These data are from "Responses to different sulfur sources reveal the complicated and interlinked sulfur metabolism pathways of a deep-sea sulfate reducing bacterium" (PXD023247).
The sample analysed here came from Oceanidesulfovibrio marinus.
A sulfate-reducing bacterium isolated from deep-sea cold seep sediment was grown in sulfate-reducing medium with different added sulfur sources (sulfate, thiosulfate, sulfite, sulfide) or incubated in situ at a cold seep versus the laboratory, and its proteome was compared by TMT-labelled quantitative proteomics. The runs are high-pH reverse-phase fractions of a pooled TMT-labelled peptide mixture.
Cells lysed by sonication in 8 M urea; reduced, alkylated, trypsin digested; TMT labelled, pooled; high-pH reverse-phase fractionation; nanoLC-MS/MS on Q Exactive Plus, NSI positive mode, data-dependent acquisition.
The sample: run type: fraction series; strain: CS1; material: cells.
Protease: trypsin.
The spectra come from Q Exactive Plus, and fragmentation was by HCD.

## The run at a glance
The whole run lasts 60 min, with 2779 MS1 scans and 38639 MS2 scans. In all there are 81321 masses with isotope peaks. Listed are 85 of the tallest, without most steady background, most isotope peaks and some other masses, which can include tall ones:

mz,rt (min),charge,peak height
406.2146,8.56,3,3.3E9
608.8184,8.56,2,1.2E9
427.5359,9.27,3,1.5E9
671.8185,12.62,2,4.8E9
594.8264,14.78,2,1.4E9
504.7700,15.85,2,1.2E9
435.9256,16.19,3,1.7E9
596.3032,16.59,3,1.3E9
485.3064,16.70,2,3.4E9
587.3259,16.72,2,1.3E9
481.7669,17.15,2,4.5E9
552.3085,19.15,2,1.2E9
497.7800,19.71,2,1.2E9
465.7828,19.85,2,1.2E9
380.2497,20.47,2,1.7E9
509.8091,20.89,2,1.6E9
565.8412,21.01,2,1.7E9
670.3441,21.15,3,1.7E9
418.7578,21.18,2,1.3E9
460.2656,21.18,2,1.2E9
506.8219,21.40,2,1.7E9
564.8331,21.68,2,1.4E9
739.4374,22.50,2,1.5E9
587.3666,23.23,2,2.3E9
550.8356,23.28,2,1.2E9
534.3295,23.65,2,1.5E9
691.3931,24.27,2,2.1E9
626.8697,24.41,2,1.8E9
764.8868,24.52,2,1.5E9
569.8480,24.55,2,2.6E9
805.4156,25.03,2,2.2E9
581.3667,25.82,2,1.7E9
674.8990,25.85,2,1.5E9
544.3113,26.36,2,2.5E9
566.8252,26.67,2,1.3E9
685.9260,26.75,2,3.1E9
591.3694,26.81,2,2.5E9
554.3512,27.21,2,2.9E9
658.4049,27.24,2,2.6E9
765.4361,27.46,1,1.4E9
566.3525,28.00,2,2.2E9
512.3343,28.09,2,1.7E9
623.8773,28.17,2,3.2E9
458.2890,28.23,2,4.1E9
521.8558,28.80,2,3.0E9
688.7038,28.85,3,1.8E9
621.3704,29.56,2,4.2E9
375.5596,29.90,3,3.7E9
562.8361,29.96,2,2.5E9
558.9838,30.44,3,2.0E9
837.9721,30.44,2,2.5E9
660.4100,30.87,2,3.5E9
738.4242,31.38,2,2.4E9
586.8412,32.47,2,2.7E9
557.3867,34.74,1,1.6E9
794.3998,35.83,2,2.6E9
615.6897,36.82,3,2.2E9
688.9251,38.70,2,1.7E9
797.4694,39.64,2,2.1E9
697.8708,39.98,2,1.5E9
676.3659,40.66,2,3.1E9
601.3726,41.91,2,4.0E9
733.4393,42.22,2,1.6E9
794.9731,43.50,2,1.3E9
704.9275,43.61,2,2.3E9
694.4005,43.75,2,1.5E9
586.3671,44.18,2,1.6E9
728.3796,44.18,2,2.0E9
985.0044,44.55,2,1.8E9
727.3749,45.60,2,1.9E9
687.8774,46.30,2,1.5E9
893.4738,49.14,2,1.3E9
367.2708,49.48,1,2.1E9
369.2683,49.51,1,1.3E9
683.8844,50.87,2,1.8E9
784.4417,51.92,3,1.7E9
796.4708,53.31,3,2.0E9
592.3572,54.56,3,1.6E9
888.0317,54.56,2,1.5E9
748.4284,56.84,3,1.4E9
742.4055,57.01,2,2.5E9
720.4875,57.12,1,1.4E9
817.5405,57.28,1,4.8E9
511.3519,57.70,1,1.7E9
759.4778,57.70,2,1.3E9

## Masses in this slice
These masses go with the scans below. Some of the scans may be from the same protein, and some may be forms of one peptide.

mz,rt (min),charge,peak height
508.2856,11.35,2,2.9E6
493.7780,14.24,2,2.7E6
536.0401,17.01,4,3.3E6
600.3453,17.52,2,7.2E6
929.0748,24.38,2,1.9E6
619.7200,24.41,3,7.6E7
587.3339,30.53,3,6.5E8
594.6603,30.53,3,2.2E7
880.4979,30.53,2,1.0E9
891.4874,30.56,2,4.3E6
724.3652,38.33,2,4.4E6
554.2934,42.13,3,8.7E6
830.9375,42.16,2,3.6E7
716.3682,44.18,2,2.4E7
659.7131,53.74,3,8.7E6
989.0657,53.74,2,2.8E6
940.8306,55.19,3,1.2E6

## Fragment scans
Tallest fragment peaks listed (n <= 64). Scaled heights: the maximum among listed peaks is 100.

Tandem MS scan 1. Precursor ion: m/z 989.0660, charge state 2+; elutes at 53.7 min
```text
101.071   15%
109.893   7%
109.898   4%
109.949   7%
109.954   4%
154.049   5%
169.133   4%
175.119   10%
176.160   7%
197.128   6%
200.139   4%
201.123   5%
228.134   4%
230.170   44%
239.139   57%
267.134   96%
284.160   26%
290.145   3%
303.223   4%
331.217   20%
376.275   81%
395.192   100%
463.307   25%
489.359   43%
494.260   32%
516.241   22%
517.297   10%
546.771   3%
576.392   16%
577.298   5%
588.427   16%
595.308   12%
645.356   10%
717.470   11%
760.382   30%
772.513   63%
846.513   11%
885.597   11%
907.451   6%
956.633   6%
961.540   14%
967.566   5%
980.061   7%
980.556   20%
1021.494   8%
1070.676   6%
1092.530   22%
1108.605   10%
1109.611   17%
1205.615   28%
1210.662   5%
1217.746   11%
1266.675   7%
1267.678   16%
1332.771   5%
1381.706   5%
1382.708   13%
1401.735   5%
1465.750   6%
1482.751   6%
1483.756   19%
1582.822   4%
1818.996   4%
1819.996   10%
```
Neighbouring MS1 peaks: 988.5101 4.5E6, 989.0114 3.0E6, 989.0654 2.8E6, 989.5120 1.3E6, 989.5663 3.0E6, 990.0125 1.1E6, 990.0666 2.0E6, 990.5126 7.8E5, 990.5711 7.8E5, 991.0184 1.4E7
Matched peaks: 376.28 = y1, 463.31 = y2, 576.39 = y3, 772.51 = y5, 885.60 = y6, 956.63 = y7, 1070.68 = y8, 1217.75 = y9, 1332.77 = y10, 331.22 = b1, 517.30 = b2, 645.36 = b3, 760.38 = b4, 907.45 = b5, 1021.49 = b6, 1092.53 = b7, 1205.62 = b8, 1401.74 = b10, 303.22 = a1, 980.06 = p-18^2+, 980.56 = p-17^2+, 101.07 = immonium Q, 230.17 = cleaved tag
Best hit: [TMT6plex]-TWQDFNALPVLSK[TMT6plex]
Posterior probability: 99%
Alternatives: -

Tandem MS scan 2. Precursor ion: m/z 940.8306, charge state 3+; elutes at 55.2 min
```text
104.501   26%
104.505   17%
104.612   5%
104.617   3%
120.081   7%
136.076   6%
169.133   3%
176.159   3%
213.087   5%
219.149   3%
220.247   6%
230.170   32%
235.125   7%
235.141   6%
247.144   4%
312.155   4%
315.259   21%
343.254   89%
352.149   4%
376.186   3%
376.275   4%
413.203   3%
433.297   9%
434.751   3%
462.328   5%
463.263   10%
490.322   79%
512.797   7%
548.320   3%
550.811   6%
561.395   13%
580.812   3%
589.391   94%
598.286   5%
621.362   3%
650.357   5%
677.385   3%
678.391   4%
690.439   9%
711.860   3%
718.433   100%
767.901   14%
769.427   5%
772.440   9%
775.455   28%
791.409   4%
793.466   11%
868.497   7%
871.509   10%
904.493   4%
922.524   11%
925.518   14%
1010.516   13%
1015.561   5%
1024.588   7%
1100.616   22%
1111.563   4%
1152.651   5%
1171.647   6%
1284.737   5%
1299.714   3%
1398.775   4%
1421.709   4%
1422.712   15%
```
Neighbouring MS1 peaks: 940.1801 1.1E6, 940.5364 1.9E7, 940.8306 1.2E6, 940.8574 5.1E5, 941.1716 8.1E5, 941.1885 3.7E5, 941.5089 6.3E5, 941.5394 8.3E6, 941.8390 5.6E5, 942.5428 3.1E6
Matched peaks: 376.28 = y1, 621.36 = y3, 1010.52 = y6, 1111.56 = y7, 1422.71 = y10, 711.86 = y10^2+, 769.43 = b5, 868.50 = b6, 925.52 = b7, 1024.59 = b8, 1152.65 = b9, 1299.71 = b10, 1398.78 = b11, 120.08 = immonium F, 136.08 = immonium Y, 230.17 = cleaved tag
Best hit: [TMT6plex]-PALEEVGVQFVPDVTPYENMK[TMT6plex]
Posterior probability: 90%
Alternatives: -

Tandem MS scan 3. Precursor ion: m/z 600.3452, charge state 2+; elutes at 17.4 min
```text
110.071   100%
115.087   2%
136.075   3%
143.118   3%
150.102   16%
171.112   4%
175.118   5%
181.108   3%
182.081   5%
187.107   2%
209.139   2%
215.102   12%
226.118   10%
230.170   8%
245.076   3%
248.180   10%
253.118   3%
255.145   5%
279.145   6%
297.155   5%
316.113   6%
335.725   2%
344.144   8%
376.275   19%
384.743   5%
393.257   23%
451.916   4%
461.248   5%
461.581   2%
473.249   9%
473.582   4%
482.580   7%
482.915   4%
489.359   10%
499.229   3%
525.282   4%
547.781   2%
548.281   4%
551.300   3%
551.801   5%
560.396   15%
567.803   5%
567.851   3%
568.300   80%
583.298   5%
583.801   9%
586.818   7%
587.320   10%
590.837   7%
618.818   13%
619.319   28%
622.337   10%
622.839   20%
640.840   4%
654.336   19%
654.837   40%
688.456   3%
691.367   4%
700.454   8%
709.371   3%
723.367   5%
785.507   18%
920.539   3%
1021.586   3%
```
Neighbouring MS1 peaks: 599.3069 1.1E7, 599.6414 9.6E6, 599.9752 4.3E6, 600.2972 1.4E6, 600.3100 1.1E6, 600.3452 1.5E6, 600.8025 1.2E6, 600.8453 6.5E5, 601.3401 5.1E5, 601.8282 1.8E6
Matched peaks: 376.28 = y1, 489.36 = y2, 560.40 = y3, 688.46 = y4, 785.51 = y5, 393.26 = y5^2+, 215.10 = b2, 344.14 = b3, 384.74 = y5-17^2+, 187.11 = a2, 230.17 = cleaved tag
Best hit: VDEAPQAIK[TMT6plex]
Posterior probability: 99%
Alternatives: -

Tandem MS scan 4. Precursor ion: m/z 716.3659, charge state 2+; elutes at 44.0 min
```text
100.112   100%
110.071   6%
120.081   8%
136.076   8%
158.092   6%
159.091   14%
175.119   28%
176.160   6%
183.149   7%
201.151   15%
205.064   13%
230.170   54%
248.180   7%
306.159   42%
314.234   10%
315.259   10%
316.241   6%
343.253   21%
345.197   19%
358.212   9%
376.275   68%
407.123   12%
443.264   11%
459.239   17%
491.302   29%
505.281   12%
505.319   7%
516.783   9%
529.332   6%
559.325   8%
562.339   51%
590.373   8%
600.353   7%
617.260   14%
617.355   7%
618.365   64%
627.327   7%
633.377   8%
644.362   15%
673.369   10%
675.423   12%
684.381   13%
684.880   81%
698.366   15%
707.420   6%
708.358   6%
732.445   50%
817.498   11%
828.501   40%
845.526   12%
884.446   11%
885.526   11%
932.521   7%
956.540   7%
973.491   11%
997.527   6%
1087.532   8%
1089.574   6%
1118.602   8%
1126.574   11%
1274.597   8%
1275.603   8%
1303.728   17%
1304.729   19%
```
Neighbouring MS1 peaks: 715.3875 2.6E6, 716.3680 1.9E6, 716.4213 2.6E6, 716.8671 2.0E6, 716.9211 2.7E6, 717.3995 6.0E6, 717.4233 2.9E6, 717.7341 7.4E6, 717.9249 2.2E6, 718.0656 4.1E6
Matched peaks: 175.12 = y1, 306.16 = y2, 973.49 = y8, 1087.53 = y9, 345.20 = b1, 459.24 = b2, 627.33 = b4, 698.37 = b5, 884.45 = b6, 997.53 = b7, 1126.57 = b8, 158.09 = y1-17, 159.09 = immonium W, 230.17 = cleaved tag
Best hit: [TMT6plex]-DNPAAWLEMR
Posterior probability: 99%
Alternatives: -

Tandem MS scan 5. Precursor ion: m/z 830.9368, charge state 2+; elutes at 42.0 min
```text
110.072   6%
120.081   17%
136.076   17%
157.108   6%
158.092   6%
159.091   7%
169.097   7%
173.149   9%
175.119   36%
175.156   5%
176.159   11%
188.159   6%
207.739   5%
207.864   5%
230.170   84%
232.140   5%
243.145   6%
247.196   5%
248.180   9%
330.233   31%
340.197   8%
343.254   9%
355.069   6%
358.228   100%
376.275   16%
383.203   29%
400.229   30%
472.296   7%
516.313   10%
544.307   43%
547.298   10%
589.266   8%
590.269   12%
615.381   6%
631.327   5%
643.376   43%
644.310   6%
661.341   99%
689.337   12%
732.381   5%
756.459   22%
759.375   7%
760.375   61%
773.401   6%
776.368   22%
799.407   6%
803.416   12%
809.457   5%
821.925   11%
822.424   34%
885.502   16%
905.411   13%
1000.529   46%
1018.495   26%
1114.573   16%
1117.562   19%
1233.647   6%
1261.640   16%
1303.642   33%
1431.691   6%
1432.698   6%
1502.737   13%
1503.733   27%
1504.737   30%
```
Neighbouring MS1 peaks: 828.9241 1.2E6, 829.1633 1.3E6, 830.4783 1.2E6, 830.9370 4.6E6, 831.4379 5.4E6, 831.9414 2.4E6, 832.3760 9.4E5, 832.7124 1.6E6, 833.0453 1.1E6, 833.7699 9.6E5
Matched peaks: 175.12 = y1, 232.14 = y2, 400.23 = y4, 547.30 = y5, 661.34 = y6, 776.37 = y7, 905.41 = y8, 1018.50 = y9, 1117.56 = y10, 1303.64 = y11, 358.23 = b1, 544.31 = b2, 643.38 = b3, 756.46 = b4, 885.50 = b5, 1000.53 = b6, 1114.57 = b7, 1261.64 = b8, 157.11 = y1-18, 158.09 = y1-17, 383.20 = y4-17, 644.31 = y6-17, 330.23 = a1, 516.31 = a2, 615.38 = a3, 1233.65 = a8, 821.93 = p-18^2+, 822.42 = p-17^2+, 169.10 = internal PA, 120.08 = immonium F, 159.09 = immonium W, 230.17 = cleaved tag
Best hit: [TMT6plex]-QWVLEDNFPAGR
Posterior probability: 99%
Alternatives: -

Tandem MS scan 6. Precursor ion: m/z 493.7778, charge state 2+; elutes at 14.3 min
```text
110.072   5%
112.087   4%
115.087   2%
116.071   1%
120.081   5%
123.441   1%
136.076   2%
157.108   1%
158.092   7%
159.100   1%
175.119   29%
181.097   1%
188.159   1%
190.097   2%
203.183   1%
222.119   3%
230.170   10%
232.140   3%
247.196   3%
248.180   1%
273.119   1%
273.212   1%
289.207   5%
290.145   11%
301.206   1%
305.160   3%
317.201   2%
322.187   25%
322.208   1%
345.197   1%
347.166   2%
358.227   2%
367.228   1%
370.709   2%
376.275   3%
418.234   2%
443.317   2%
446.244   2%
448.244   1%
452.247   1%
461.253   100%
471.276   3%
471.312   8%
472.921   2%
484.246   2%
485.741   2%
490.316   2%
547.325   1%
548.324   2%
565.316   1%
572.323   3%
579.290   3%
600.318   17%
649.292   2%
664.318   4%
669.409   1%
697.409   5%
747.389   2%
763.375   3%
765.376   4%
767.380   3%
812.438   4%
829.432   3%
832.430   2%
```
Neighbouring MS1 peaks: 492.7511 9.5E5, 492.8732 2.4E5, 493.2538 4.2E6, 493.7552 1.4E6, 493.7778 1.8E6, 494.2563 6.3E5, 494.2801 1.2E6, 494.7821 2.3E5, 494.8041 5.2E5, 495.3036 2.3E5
Matched peaks: 175.12 = y1, 290.15 = y2, 301.21 = b1, 358.23 = b2, 471.31 = b3, 697.41 = b5, 812.44 = b6, 157.11 = y1-18, 158.09 = y1-17, 273.12 = y2-17, 273.21 = a1, 443.32 = a3, 669.41 = a5, 112.09 = immonium R-17, 230.17 = cleaved tag
Best hit: [TMT6plex]-AGLPEDR
Posterior probability: 45%
Alternatives: -

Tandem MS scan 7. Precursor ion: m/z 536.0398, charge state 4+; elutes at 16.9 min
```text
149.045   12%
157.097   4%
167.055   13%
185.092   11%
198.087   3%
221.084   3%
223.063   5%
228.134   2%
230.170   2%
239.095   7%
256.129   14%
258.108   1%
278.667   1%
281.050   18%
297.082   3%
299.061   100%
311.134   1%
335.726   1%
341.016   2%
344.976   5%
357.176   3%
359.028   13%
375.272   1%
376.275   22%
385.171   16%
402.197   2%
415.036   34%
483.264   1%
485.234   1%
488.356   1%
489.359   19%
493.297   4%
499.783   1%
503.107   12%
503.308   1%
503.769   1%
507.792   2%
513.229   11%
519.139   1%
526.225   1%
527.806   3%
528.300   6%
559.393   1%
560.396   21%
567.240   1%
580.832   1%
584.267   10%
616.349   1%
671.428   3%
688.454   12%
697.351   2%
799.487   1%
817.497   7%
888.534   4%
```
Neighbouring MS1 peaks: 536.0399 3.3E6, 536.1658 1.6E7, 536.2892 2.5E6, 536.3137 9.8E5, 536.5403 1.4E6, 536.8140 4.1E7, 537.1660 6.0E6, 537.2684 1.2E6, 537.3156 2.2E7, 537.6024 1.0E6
Matched peaks: 376.28 = y1, 230.17 = cleaved tag
Best hit: [TMT6plex]-VQFVPDVTPYENM[Oxidation]K[TMT6plex]
Posterior probability: 30%
Alternatives: [TMT6plex]-EK[TMT6plex]TSSC[Carbamidomethyl]LDADEAK[TMT6plex] 15%

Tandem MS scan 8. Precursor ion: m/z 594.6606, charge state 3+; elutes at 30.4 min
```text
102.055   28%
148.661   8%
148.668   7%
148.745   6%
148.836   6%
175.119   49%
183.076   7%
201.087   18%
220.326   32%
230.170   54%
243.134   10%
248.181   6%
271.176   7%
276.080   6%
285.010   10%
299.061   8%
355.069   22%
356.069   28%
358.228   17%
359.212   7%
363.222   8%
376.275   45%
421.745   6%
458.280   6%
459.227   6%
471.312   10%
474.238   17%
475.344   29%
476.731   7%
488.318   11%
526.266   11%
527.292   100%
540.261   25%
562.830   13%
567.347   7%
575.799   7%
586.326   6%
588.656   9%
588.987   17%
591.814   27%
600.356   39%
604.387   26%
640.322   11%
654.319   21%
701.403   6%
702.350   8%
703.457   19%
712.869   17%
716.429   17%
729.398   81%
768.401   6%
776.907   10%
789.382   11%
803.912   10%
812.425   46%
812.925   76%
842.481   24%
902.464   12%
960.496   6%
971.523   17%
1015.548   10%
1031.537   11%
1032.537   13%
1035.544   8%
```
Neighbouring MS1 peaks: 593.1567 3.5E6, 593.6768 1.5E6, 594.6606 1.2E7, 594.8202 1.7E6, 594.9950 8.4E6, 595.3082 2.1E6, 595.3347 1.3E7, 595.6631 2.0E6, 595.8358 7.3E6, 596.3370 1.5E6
Matched peaks: 376.28 = y1, 475.34 = y2, 604.39 = y3, 703.46 = y4, 527.29 = y8^2+, 591.81 = y9^2+, 712.87 = y11^2+, 358.23 = b1, 471.31 = b2, 600.36 = b3, 729.40 = b4, 701.40 = a4, 588.66 = p-18^3+, 588.99 = p-17^3+, 102.06 = immonium E, 230.17 = cleaved tag
Best hit: [TMT6plex]-QLEEAGAEVEVK[TMT6plex] + a sodium ion in place of a proton (+21.982 Da) (site open)
Posterior probability: 90%
Alternatives: -

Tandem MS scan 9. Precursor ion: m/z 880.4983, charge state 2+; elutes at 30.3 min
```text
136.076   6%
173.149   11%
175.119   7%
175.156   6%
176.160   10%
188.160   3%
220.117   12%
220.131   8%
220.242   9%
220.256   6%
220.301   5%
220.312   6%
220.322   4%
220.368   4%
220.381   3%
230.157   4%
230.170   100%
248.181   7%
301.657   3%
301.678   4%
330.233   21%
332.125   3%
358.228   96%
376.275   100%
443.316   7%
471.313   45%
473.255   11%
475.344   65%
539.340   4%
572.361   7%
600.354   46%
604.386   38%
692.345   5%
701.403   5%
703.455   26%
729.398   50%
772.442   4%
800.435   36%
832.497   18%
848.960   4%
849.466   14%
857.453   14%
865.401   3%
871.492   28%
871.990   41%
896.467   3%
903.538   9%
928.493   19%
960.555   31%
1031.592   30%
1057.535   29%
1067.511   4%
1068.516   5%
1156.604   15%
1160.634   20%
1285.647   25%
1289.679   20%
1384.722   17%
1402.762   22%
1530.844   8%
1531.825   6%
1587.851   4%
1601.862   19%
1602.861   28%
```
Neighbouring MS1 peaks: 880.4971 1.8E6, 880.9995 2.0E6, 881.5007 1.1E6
Relative to scan 8, the neutral mass is about 21.98 Da lighter. Recurring here: that scan's b1, b2, b3, b4, y1, y2, y3 and y4.
Matched peaks: 376.28 = y1, 475.34 = y2, 604.39 = y3, 703.46 = y4, 832.50 = y5, 903.54 = y6, 960.56 = y7, 1031.59 = y8, 1160.63 = y9, 1289.68 = y10, 1402.76 = y11, 358.23 = b1, 471.31 = b2, 600.35 = b3, 729.40 = b4, 800.44 = b5, 857.45 = b6, 928.49 = b7, 1057.54 = b8, 1156.60 = b9, 1285.65 = b10, 1384.72 = b11, 330.23 = a1, 443.32 = a2, 572.36 = a3, 701.40 = a4, 772.44 = a5, 871.49 = p-18^2+, 230.17 = cleaved tag, 871.99 = p-18^2+ M+1
Best hit: [TMT6plex]-QLEEAGAEVEVK[TMT6plex]
Posterior probability: 99%
Alternatives: -

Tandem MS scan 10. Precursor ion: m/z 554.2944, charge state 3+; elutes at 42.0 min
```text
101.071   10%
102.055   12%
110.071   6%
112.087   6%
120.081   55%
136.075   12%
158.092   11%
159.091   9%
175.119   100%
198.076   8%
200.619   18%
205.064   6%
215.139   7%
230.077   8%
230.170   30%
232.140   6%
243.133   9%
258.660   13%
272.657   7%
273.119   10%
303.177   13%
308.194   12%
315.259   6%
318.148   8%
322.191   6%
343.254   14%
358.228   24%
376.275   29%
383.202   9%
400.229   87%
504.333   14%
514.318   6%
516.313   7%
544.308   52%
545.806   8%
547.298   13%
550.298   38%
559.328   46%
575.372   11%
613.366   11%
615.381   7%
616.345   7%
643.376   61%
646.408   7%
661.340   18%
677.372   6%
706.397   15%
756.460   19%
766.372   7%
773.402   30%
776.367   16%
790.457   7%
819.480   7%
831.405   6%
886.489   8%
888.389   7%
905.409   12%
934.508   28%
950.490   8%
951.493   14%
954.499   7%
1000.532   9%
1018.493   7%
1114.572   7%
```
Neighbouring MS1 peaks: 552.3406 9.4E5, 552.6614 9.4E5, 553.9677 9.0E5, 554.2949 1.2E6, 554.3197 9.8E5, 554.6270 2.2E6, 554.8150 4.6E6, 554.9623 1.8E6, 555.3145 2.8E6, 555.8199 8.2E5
Same neutral mass as scan 5, in a different charge state and at about the same time. Recurring here: scan 5's y1, y2, y4, y5, y6, y7, y8 and y9.
Matched peaks: 175.12 = y1, 232.14 = y2, 303.18 = y3, 400.23 = y4, 200.62 = y4^2+, 547.30 = y5, 661.34 = y6, 776.37 = y7, 905.41 = y8, 1018.49 = y9, 358.23 = b1, 544.31 = b2, 643.38 = b3, 756.46 = b4, 1000.53 = b6, 1114.57 = b7, 158.09 = y1-17, 383.20 = y4-17, 888.39 = y8-17, 516.31 = a2, 615.38 = a3, 215.14 = internal LE-28, 230.08 = internal DN, 243.13 = internal LE, 101.07 = immonium Q, 102.06 = immonium E, 112.09 = immonium R-17, 120.08 = immonium F, 159.09 = immonium W, 230.17 = cleaved tag
Best hit: [TMT6plex]-QWVLEDNFPAGR
Posterior probability: 99%
Alternatives: -

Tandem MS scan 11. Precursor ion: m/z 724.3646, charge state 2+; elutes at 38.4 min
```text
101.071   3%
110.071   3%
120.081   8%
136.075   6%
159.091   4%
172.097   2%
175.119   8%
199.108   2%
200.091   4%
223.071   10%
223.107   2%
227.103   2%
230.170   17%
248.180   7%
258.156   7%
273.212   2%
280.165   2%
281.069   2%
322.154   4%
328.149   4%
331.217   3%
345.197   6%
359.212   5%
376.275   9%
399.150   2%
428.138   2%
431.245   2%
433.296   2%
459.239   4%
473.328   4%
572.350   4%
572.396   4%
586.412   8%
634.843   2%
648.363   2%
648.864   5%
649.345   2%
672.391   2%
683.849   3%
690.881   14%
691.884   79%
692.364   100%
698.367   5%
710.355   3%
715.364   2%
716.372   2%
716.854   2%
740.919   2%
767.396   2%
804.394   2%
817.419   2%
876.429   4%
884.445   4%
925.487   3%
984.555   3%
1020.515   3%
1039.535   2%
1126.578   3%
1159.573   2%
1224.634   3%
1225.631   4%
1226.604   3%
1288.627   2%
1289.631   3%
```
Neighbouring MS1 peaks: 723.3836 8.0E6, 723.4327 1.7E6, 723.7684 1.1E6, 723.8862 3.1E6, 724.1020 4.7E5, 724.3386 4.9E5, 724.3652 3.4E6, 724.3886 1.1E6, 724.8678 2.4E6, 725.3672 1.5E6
Against scan 4, this peptide measures about 16.00 Da heavier. Shared peaks include scan 4's b1, b2, b5, b6, b8 and y1. Shifted by that mass: that scan's y2 to 322.15.
Matched peaks: 175.12 = y1, 322.15 = y2, 345.20 = b1, 459.24 = b2, 698.37 = b5, 884.45 = b6, 1126.58 = b8, 258.16 = y2-64, 925.49 = y8-64, 1039.54 = y9-64, 431.25 = a2, 692.36 = p-64^2+, 715.36 = p-18^2+, 159.09 = immonium W, 230.17 = cleaved tag
Best hit: [TMT6plex]-DNPAAWLEM[Oxidation]R
Posterior probability: 90%
Alternatives: -

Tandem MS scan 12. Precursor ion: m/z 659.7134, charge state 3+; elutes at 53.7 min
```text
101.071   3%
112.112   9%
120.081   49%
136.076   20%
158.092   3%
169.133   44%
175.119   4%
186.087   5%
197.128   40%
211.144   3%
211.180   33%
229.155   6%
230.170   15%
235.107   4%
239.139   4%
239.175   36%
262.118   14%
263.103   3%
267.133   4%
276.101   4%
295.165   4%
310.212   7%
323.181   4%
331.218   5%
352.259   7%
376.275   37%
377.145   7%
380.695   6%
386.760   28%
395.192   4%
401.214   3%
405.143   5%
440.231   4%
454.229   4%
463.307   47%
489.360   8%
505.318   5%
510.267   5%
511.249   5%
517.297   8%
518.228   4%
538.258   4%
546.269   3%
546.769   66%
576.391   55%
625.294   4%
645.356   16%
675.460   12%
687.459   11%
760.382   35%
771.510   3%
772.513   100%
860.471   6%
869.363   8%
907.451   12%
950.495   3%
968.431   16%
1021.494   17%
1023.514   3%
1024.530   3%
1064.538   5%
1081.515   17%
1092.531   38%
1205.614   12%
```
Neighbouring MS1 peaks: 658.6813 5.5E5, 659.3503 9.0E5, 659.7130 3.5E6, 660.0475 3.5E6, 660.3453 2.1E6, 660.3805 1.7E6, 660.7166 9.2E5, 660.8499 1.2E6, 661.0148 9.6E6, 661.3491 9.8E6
Same neutral mass as scan 1, at another charge and at about the same time. The peaks in common include scan 1's b5, b6, b7, b8, y1, y2, y3 and y5.
Matched peaks: 376.28 = y1, 463.31 = y2, 576.39 = y3, 675.46 = y4, 772.51 = y5, 386.76 = y5^2+, 331.22 = b1, 517.30 = b2, 645.36 = b3, 760.38 = b4, 907.45 = b5, 1021.49 = b6, 1092.53 = b7, 1205.61 = b8, 1064.54 = a7, 158.09 = internal NA-28, 169.13 = internal PV-28, 186.09 = internal NA, 197.13 = internal PV, 211.14 = internal LP, 235.11 = internal DF-28, 262.12 = internal FN, 263.10 = internal DF, 310.21 = internal LPV, 377.15 = internal DFN, 101.07 = immonium Q, 120.08 = immonium F, 230.17 = cleaved tag
Best hit: [TMT6plex]-TWQDFNALPVLSK[TMT6plex]
Posterior probability: 99%
Alternatives: -

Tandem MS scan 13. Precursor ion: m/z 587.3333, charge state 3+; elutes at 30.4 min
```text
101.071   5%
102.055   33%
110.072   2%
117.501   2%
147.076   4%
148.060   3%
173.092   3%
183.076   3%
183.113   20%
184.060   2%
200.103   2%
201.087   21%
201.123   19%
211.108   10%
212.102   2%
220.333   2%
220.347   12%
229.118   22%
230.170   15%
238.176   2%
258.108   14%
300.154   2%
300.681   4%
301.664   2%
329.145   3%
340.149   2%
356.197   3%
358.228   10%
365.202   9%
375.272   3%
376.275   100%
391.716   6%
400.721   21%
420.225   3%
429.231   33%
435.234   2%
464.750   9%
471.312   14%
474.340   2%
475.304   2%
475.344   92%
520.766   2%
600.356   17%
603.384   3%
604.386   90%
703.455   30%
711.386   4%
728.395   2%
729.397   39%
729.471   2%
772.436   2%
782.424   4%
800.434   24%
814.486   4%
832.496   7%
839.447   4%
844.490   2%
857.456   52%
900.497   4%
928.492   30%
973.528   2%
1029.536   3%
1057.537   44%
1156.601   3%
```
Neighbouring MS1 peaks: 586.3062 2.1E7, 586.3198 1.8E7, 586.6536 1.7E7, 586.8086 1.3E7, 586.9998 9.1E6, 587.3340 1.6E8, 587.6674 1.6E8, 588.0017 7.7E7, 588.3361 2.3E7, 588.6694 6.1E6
The same neutral mass as scan 9, in a different charge state and at about the same time. Recurring here: that scan's b7, b8, b9, y1, y2, y3, y4 and y5.
Matched peaks: 376.28 = y1, 475.34 = y2, 238.18 = y2^2+, 604.39 = y3, 703.46 = y4, 832.50 = y5, 358.23 = b1, 471.31 = b2, 600.36 = b3, 729.40 = b4, 800.43 = b5, 857.46 = b6, 928.49 = b7, 1057.54 = b8, 1156.60 = b9, 814.49 = y5-18, 711.39 = b4-18, 782.42 = b5-18, 839.45 = b6-18, 772.44 = a5, 900.50 = a7, 1029.54 = a8, 173.09 = internal EA-28, 183.08 = internal EA-18, 200.10 = internal AGA, 201.09 = internal EA, 201.12 = internal EV-28, 211.11 = internal EV-18, 229.12 = internal EV, 258.11 = internal EAG, 300.15 = internal AEV, 329.15 = internal EAGA, 101.07 = immonium Q, 102.06 = immonium E, 230.17 = cleaved tag
Best hit: [TMT6plex]-QLEEAGAEVEVK[TMT6plex]
Posterior probability: 99%
Alternatives: -

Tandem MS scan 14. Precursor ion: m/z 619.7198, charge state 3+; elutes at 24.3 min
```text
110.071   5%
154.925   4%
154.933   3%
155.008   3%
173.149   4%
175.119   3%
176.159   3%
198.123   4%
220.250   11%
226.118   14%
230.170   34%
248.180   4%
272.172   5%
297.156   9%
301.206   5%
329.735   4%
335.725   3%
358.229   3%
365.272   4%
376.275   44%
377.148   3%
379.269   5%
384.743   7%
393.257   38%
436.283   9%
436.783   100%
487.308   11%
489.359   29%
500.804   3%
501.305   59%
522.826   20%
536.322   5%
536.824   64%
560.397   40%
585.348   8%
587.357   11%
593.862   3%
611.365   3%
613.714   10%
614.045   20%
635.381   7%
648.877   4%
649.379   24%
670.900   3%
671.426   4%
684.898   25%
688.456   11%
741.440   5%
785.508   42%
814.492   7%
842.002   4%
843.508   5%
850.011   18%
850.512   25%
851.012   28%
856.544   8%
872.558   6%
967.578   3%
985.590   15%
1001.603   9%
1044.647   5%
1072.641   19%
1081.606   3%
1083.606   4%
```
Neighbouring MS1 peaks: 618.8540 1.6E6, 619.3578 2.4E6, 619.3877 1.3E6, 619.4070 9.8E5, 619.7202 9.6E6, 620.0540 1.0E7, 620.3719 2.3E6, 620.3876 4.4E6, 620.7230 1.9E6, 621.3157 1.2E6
Compared with scan 3, the neutral mass is about 657.46 Da heavier. Shared peaks include that scan's y1, y2, y3, y4, y5 and y5^2+. Shifted by that mass: scan 3's b2 to 872.56 (b4 here), b3 to 1001.60 (b5 here).
Matched peaks: 376.28 = y1, 489.36 = y2, 560.40 = y3, 688.46 = y4, 785.51 = y5, 393.26 = y5^2+, 856.54 = y6, 985.59 = y7, 301.21 = b1, 329.74 = b2^2+, 379.27 = b3^2+, 872.56 = b4, 436.78 = b4^2+, 1001.60 = b5, 501.31 = b5^2+, 1072.64 = b6, 536.82 = b6^2+, 585.35 = b7^2+, 649.38 = b8^2+, 684.90 = b9^2+, 741.44 = b10^2+, 671.43 = y4-17, 384.74 = y5-17^2+, 967.58 = y7-18, 1044.65 = a6, 613.71 = p-18^3+, 614.05 = p-17^3+, 198.12 = internal PQ-28, 226.12 = internal PQ, 297.16 = internal APQ, 230.17 = cleaved tag
Best hit: [TMT6plex]-AK[TMT6plex]VDEAPQAIK[TMT6plex]
Posterior probability: 99%
Alternatives: -

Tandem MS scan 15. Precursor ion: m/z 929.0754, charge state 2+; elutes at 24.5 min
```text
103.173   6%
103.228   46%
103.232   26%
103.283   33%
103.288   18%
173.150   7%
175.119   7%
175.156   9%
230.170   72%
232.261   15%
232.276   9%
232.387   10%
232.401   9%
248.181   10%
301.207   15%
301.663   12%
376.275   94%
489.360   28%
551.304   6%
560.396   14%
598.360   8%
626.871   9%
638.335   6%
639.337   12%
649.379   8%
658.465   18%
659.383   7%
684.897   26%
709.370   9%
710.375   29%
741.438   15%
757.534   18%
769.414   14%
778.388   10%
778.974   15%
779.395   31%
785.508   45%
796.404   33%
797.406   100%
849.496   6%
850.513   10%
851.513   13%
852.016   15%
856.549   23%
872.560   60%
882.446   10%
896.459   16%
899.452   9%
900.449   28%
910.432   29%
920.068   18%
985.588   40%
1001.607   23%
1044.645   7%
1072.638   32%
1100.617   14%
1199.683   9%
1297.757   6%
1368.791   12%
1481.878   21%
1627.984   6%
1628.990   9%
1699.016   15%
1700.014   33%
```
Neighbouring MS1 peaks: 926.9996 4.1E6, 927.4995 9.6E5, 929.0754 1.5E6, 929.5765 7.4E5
Same neutral mass as scan 14, at another charge and at about the same time. Shared peaks include scan 14's b9^2+, b10^2+, y1, y2, y3, y5, y6 and y7.
Matched peaks: 376.28 = y1, 489.36 = y2, 560.40 = y3, 785.51 = y5, 856.55 = y6, 985.59 = y7, 1100.62 = y8, 1199.68 = y9, 778.97 = y10^2+, 301.21 = b1, 658.47 = b2, 757.53 = b3, 872.56 = b4, 1001.61 = b5, 1072.64 = b6, 1297.76 = b8, 649.38 = b8^2+, 1368.79 = b9, 684.90 = b9^2+, 1481.88 = b10, 741.44 = b10^2+, 1044.65 = a6, 920.07 = p-18^2+, 230.17 = cleaved tag
Best hit: [TMT6plex]-AK[TMT6plex]VDEAPQAIK[TMT6plex]
Posterior probability: 99%
Alternatives: -

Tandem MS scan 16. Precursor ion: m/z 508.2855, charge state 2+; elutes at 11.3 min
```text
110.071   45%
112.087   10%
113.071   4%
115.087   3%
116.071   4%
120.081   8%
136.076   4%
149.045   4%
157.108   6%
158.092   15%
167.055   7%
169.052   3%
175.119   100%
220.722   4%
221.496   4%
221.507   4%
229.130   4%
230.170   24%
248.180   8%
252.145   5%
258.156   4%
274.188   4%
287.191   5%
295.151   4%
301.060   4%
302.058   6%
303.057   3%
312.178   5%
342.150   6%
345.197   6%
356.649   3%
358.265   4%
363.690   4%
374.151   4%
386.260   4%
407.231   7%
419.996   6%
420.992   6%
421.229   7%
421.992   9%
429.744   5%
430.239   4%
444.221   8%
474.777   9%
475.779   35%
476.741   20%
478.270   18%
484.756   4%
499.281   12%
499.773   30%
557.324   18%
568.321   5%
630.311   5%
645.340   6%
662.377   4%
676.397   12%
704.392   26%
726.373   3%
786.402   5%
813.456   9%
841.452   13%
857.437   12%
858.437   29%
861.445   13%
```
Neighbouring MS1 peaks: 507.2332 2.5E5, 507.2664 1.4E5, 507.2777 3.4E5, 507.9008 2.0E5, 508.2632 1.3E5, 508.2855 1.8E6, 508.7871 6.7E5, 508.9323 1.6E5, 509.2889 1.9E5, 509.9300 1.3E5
Matched peaks: 175.12 = y1, 312.18 = y2, 630.31 = y5, 287.19 = b1, 386.26 = b2, 557.32 = b4, 704.39 = b5, 841.45 = b6, 421.23 = b6^2+, 157.11 = y1-18, 158.09 = y1-17, 295.15 = y2-17, 358.27 = a2, 676.40 = a5, 813.46 = a6, 499.28 = p-18^2+, 499.77 = p-17^2+, 110.07 = immonium H, 112.09 = immonium R-17, 120.08 = immonium F, 230.17 = cleaved tag
Best hit: [TMT6plex]-GVGNFHR
Posterior probability: 95%
Alternatives: -

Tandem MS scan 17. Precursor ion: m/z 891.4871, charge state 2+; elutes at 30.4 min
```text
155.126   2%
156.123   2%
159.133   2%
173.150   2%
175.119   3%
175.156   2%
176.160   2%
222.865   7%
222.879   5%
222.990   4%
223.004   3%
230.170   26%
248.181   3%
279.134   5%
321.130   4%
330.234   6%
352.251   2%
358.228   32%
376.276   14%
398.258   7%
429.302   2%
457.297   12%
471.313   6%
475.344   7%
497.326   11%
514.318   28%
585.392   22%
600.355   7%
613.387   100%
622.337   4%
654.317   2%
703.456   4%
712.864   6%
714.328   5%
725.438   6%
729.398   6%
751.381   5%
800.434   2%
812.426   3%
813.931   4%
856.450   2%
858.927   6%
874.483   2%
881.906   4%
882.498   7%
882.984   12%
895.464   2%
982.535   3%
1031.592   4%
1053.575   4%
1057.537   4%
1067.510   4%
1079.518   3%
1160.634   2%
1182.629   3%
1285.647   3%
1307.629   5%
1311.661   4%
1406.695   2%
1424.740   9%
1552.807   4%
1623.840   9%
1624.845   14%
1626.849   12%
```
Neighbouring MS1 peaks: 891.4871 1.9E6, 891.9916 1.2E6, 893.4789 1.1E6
Same neutral mass as scan 8, at another charge and at about the same time. A modification may sit on another residue here, which would move the fragments between the two sites. Recurring here: that scan's b1, b2, b3, b4, y1 and y2.
Matched peaks: 376.28 = y1, 475.34 = y2, 725.44 = y4, 982.54 = y7, 1053.58 = y8, 1311.66 = y10, 1424.74 = y11, 358.23 = b1, 471.31 = b2, 600.36 = b3, 729.40 = b4, 800.43 = b5, 1057.54 = b8, 1307.63 = b10, 1406.70 = b11, 330.23 = a1, 230.17 = cleaved tag
Best hit: [TMT6plex]-QLEEAGAEVEVK[TMT6plex] plus a sodium ion in place of a proton (+21.982 Da), site not determined
Posterior probability: 90%
Alternatives: -

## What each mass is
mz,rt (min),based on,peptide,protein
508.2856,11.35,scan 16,[TMT6plex]-GVGNFHR,Mannitol dehydrogenase family protein (A0ABX6NG03)
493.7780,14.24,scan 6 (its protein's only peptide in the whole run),[TMT6plex]-AGLPEDR (only a guess),"folP, if the peptide is right (rests on one peptide)"
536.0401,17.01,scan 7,[TMT6plex]-VQFVPDVTPYENM[Oxidation]K[TMT6plex] (only a guess),"Mannitol dehydrogenase family protein (A0ABX6NG03), if the peptide is right"
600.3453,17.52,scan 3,VDEAPQAIK[TMT6plex],rplL
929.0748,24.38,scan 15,[TMT6plex]-AK[TMT6plex]VDEAPQAIK[TMT6plex],rplL
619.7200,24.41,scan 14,[TMT6plex]-AK[TMT6plex]VDEAPQAIK[TMT6plex],rplL
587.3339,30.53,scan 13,[TMT6plex]-QLEEAGAEVEVK[TMT6plex],rplL
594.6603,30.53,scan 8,[TMT6plex]-QLEEAGAEVEVK[TMT6plex] with a sodium ion in place of a proton (+21.982 Da); the site is not settled,rplL
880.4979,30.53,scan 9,[TMT6plex]-QLEEAGAEVEVK[TMT6plex],rplL
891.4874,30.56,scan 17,"[TMT6plex]-QLEEAGAEVEVK[TMT6plex] and a sodium ion in place of a proton (+21.982 Da), position not fixed by the fragments",rplL
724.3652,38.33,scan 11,[TMT6plex]-DNPAAWLEM[Oxidation]R,Mannitol dehydrogenase family protein (A0ABX6NG03)
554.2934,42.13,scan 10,[TMT6plex]-QWVLEDNFPAGR,Mannitol dehydrogenase family protein (A0ABX6NG03)
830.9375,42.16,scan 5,[TMT6plex]-QWVLEDNFPAGR,Mannitol dehydrogenase family protein (A0ABX6NG03)
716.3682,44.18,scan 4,[TMT6plex]-DNPAAWLEMR,Mannitol dehydrogenase family protein (A0ABX6NG03)
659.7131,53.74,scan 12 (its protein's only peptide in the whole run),[TMT6plex]-TWQDFNALPVLSK[TMT6plex],Phenylacetate--CoA ligase family protein (A0ABX6NED4) (rests on one peptide)
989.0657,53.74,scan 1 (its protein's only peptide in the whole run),[TMT6plex]-TWQDFNALPVLSK[TMT6plex],Phenylacetate--CoA ligase family protein (A0ABX6NED4) (rests on one peptide)
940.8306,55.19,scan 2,[TMT6plex]-PALEEVGVQFVPDVTPYENMK[TMT6plex],Mannitol dehydrogenase family protein (A0ABX6NG03)

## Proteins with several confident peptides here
- Scans 2, 4, 5, 10, 11 and 16: 4 peptides of Mannitol dehydrogenase family protein (E8L03_11675, A0ABX6NG03). These scans cover residues 35-41, 263-295 and 443-452 of its 492 residues. Scan 7 may belong here too.
- Scans 3, 8, 9, 13, 14, 15 and 17: 3 peptides of Large ribosomal subunit protein bL12 (rplL, A0A6P1ZGX8). These scans cover residues 95-105 and 119-130 of its 130 residues.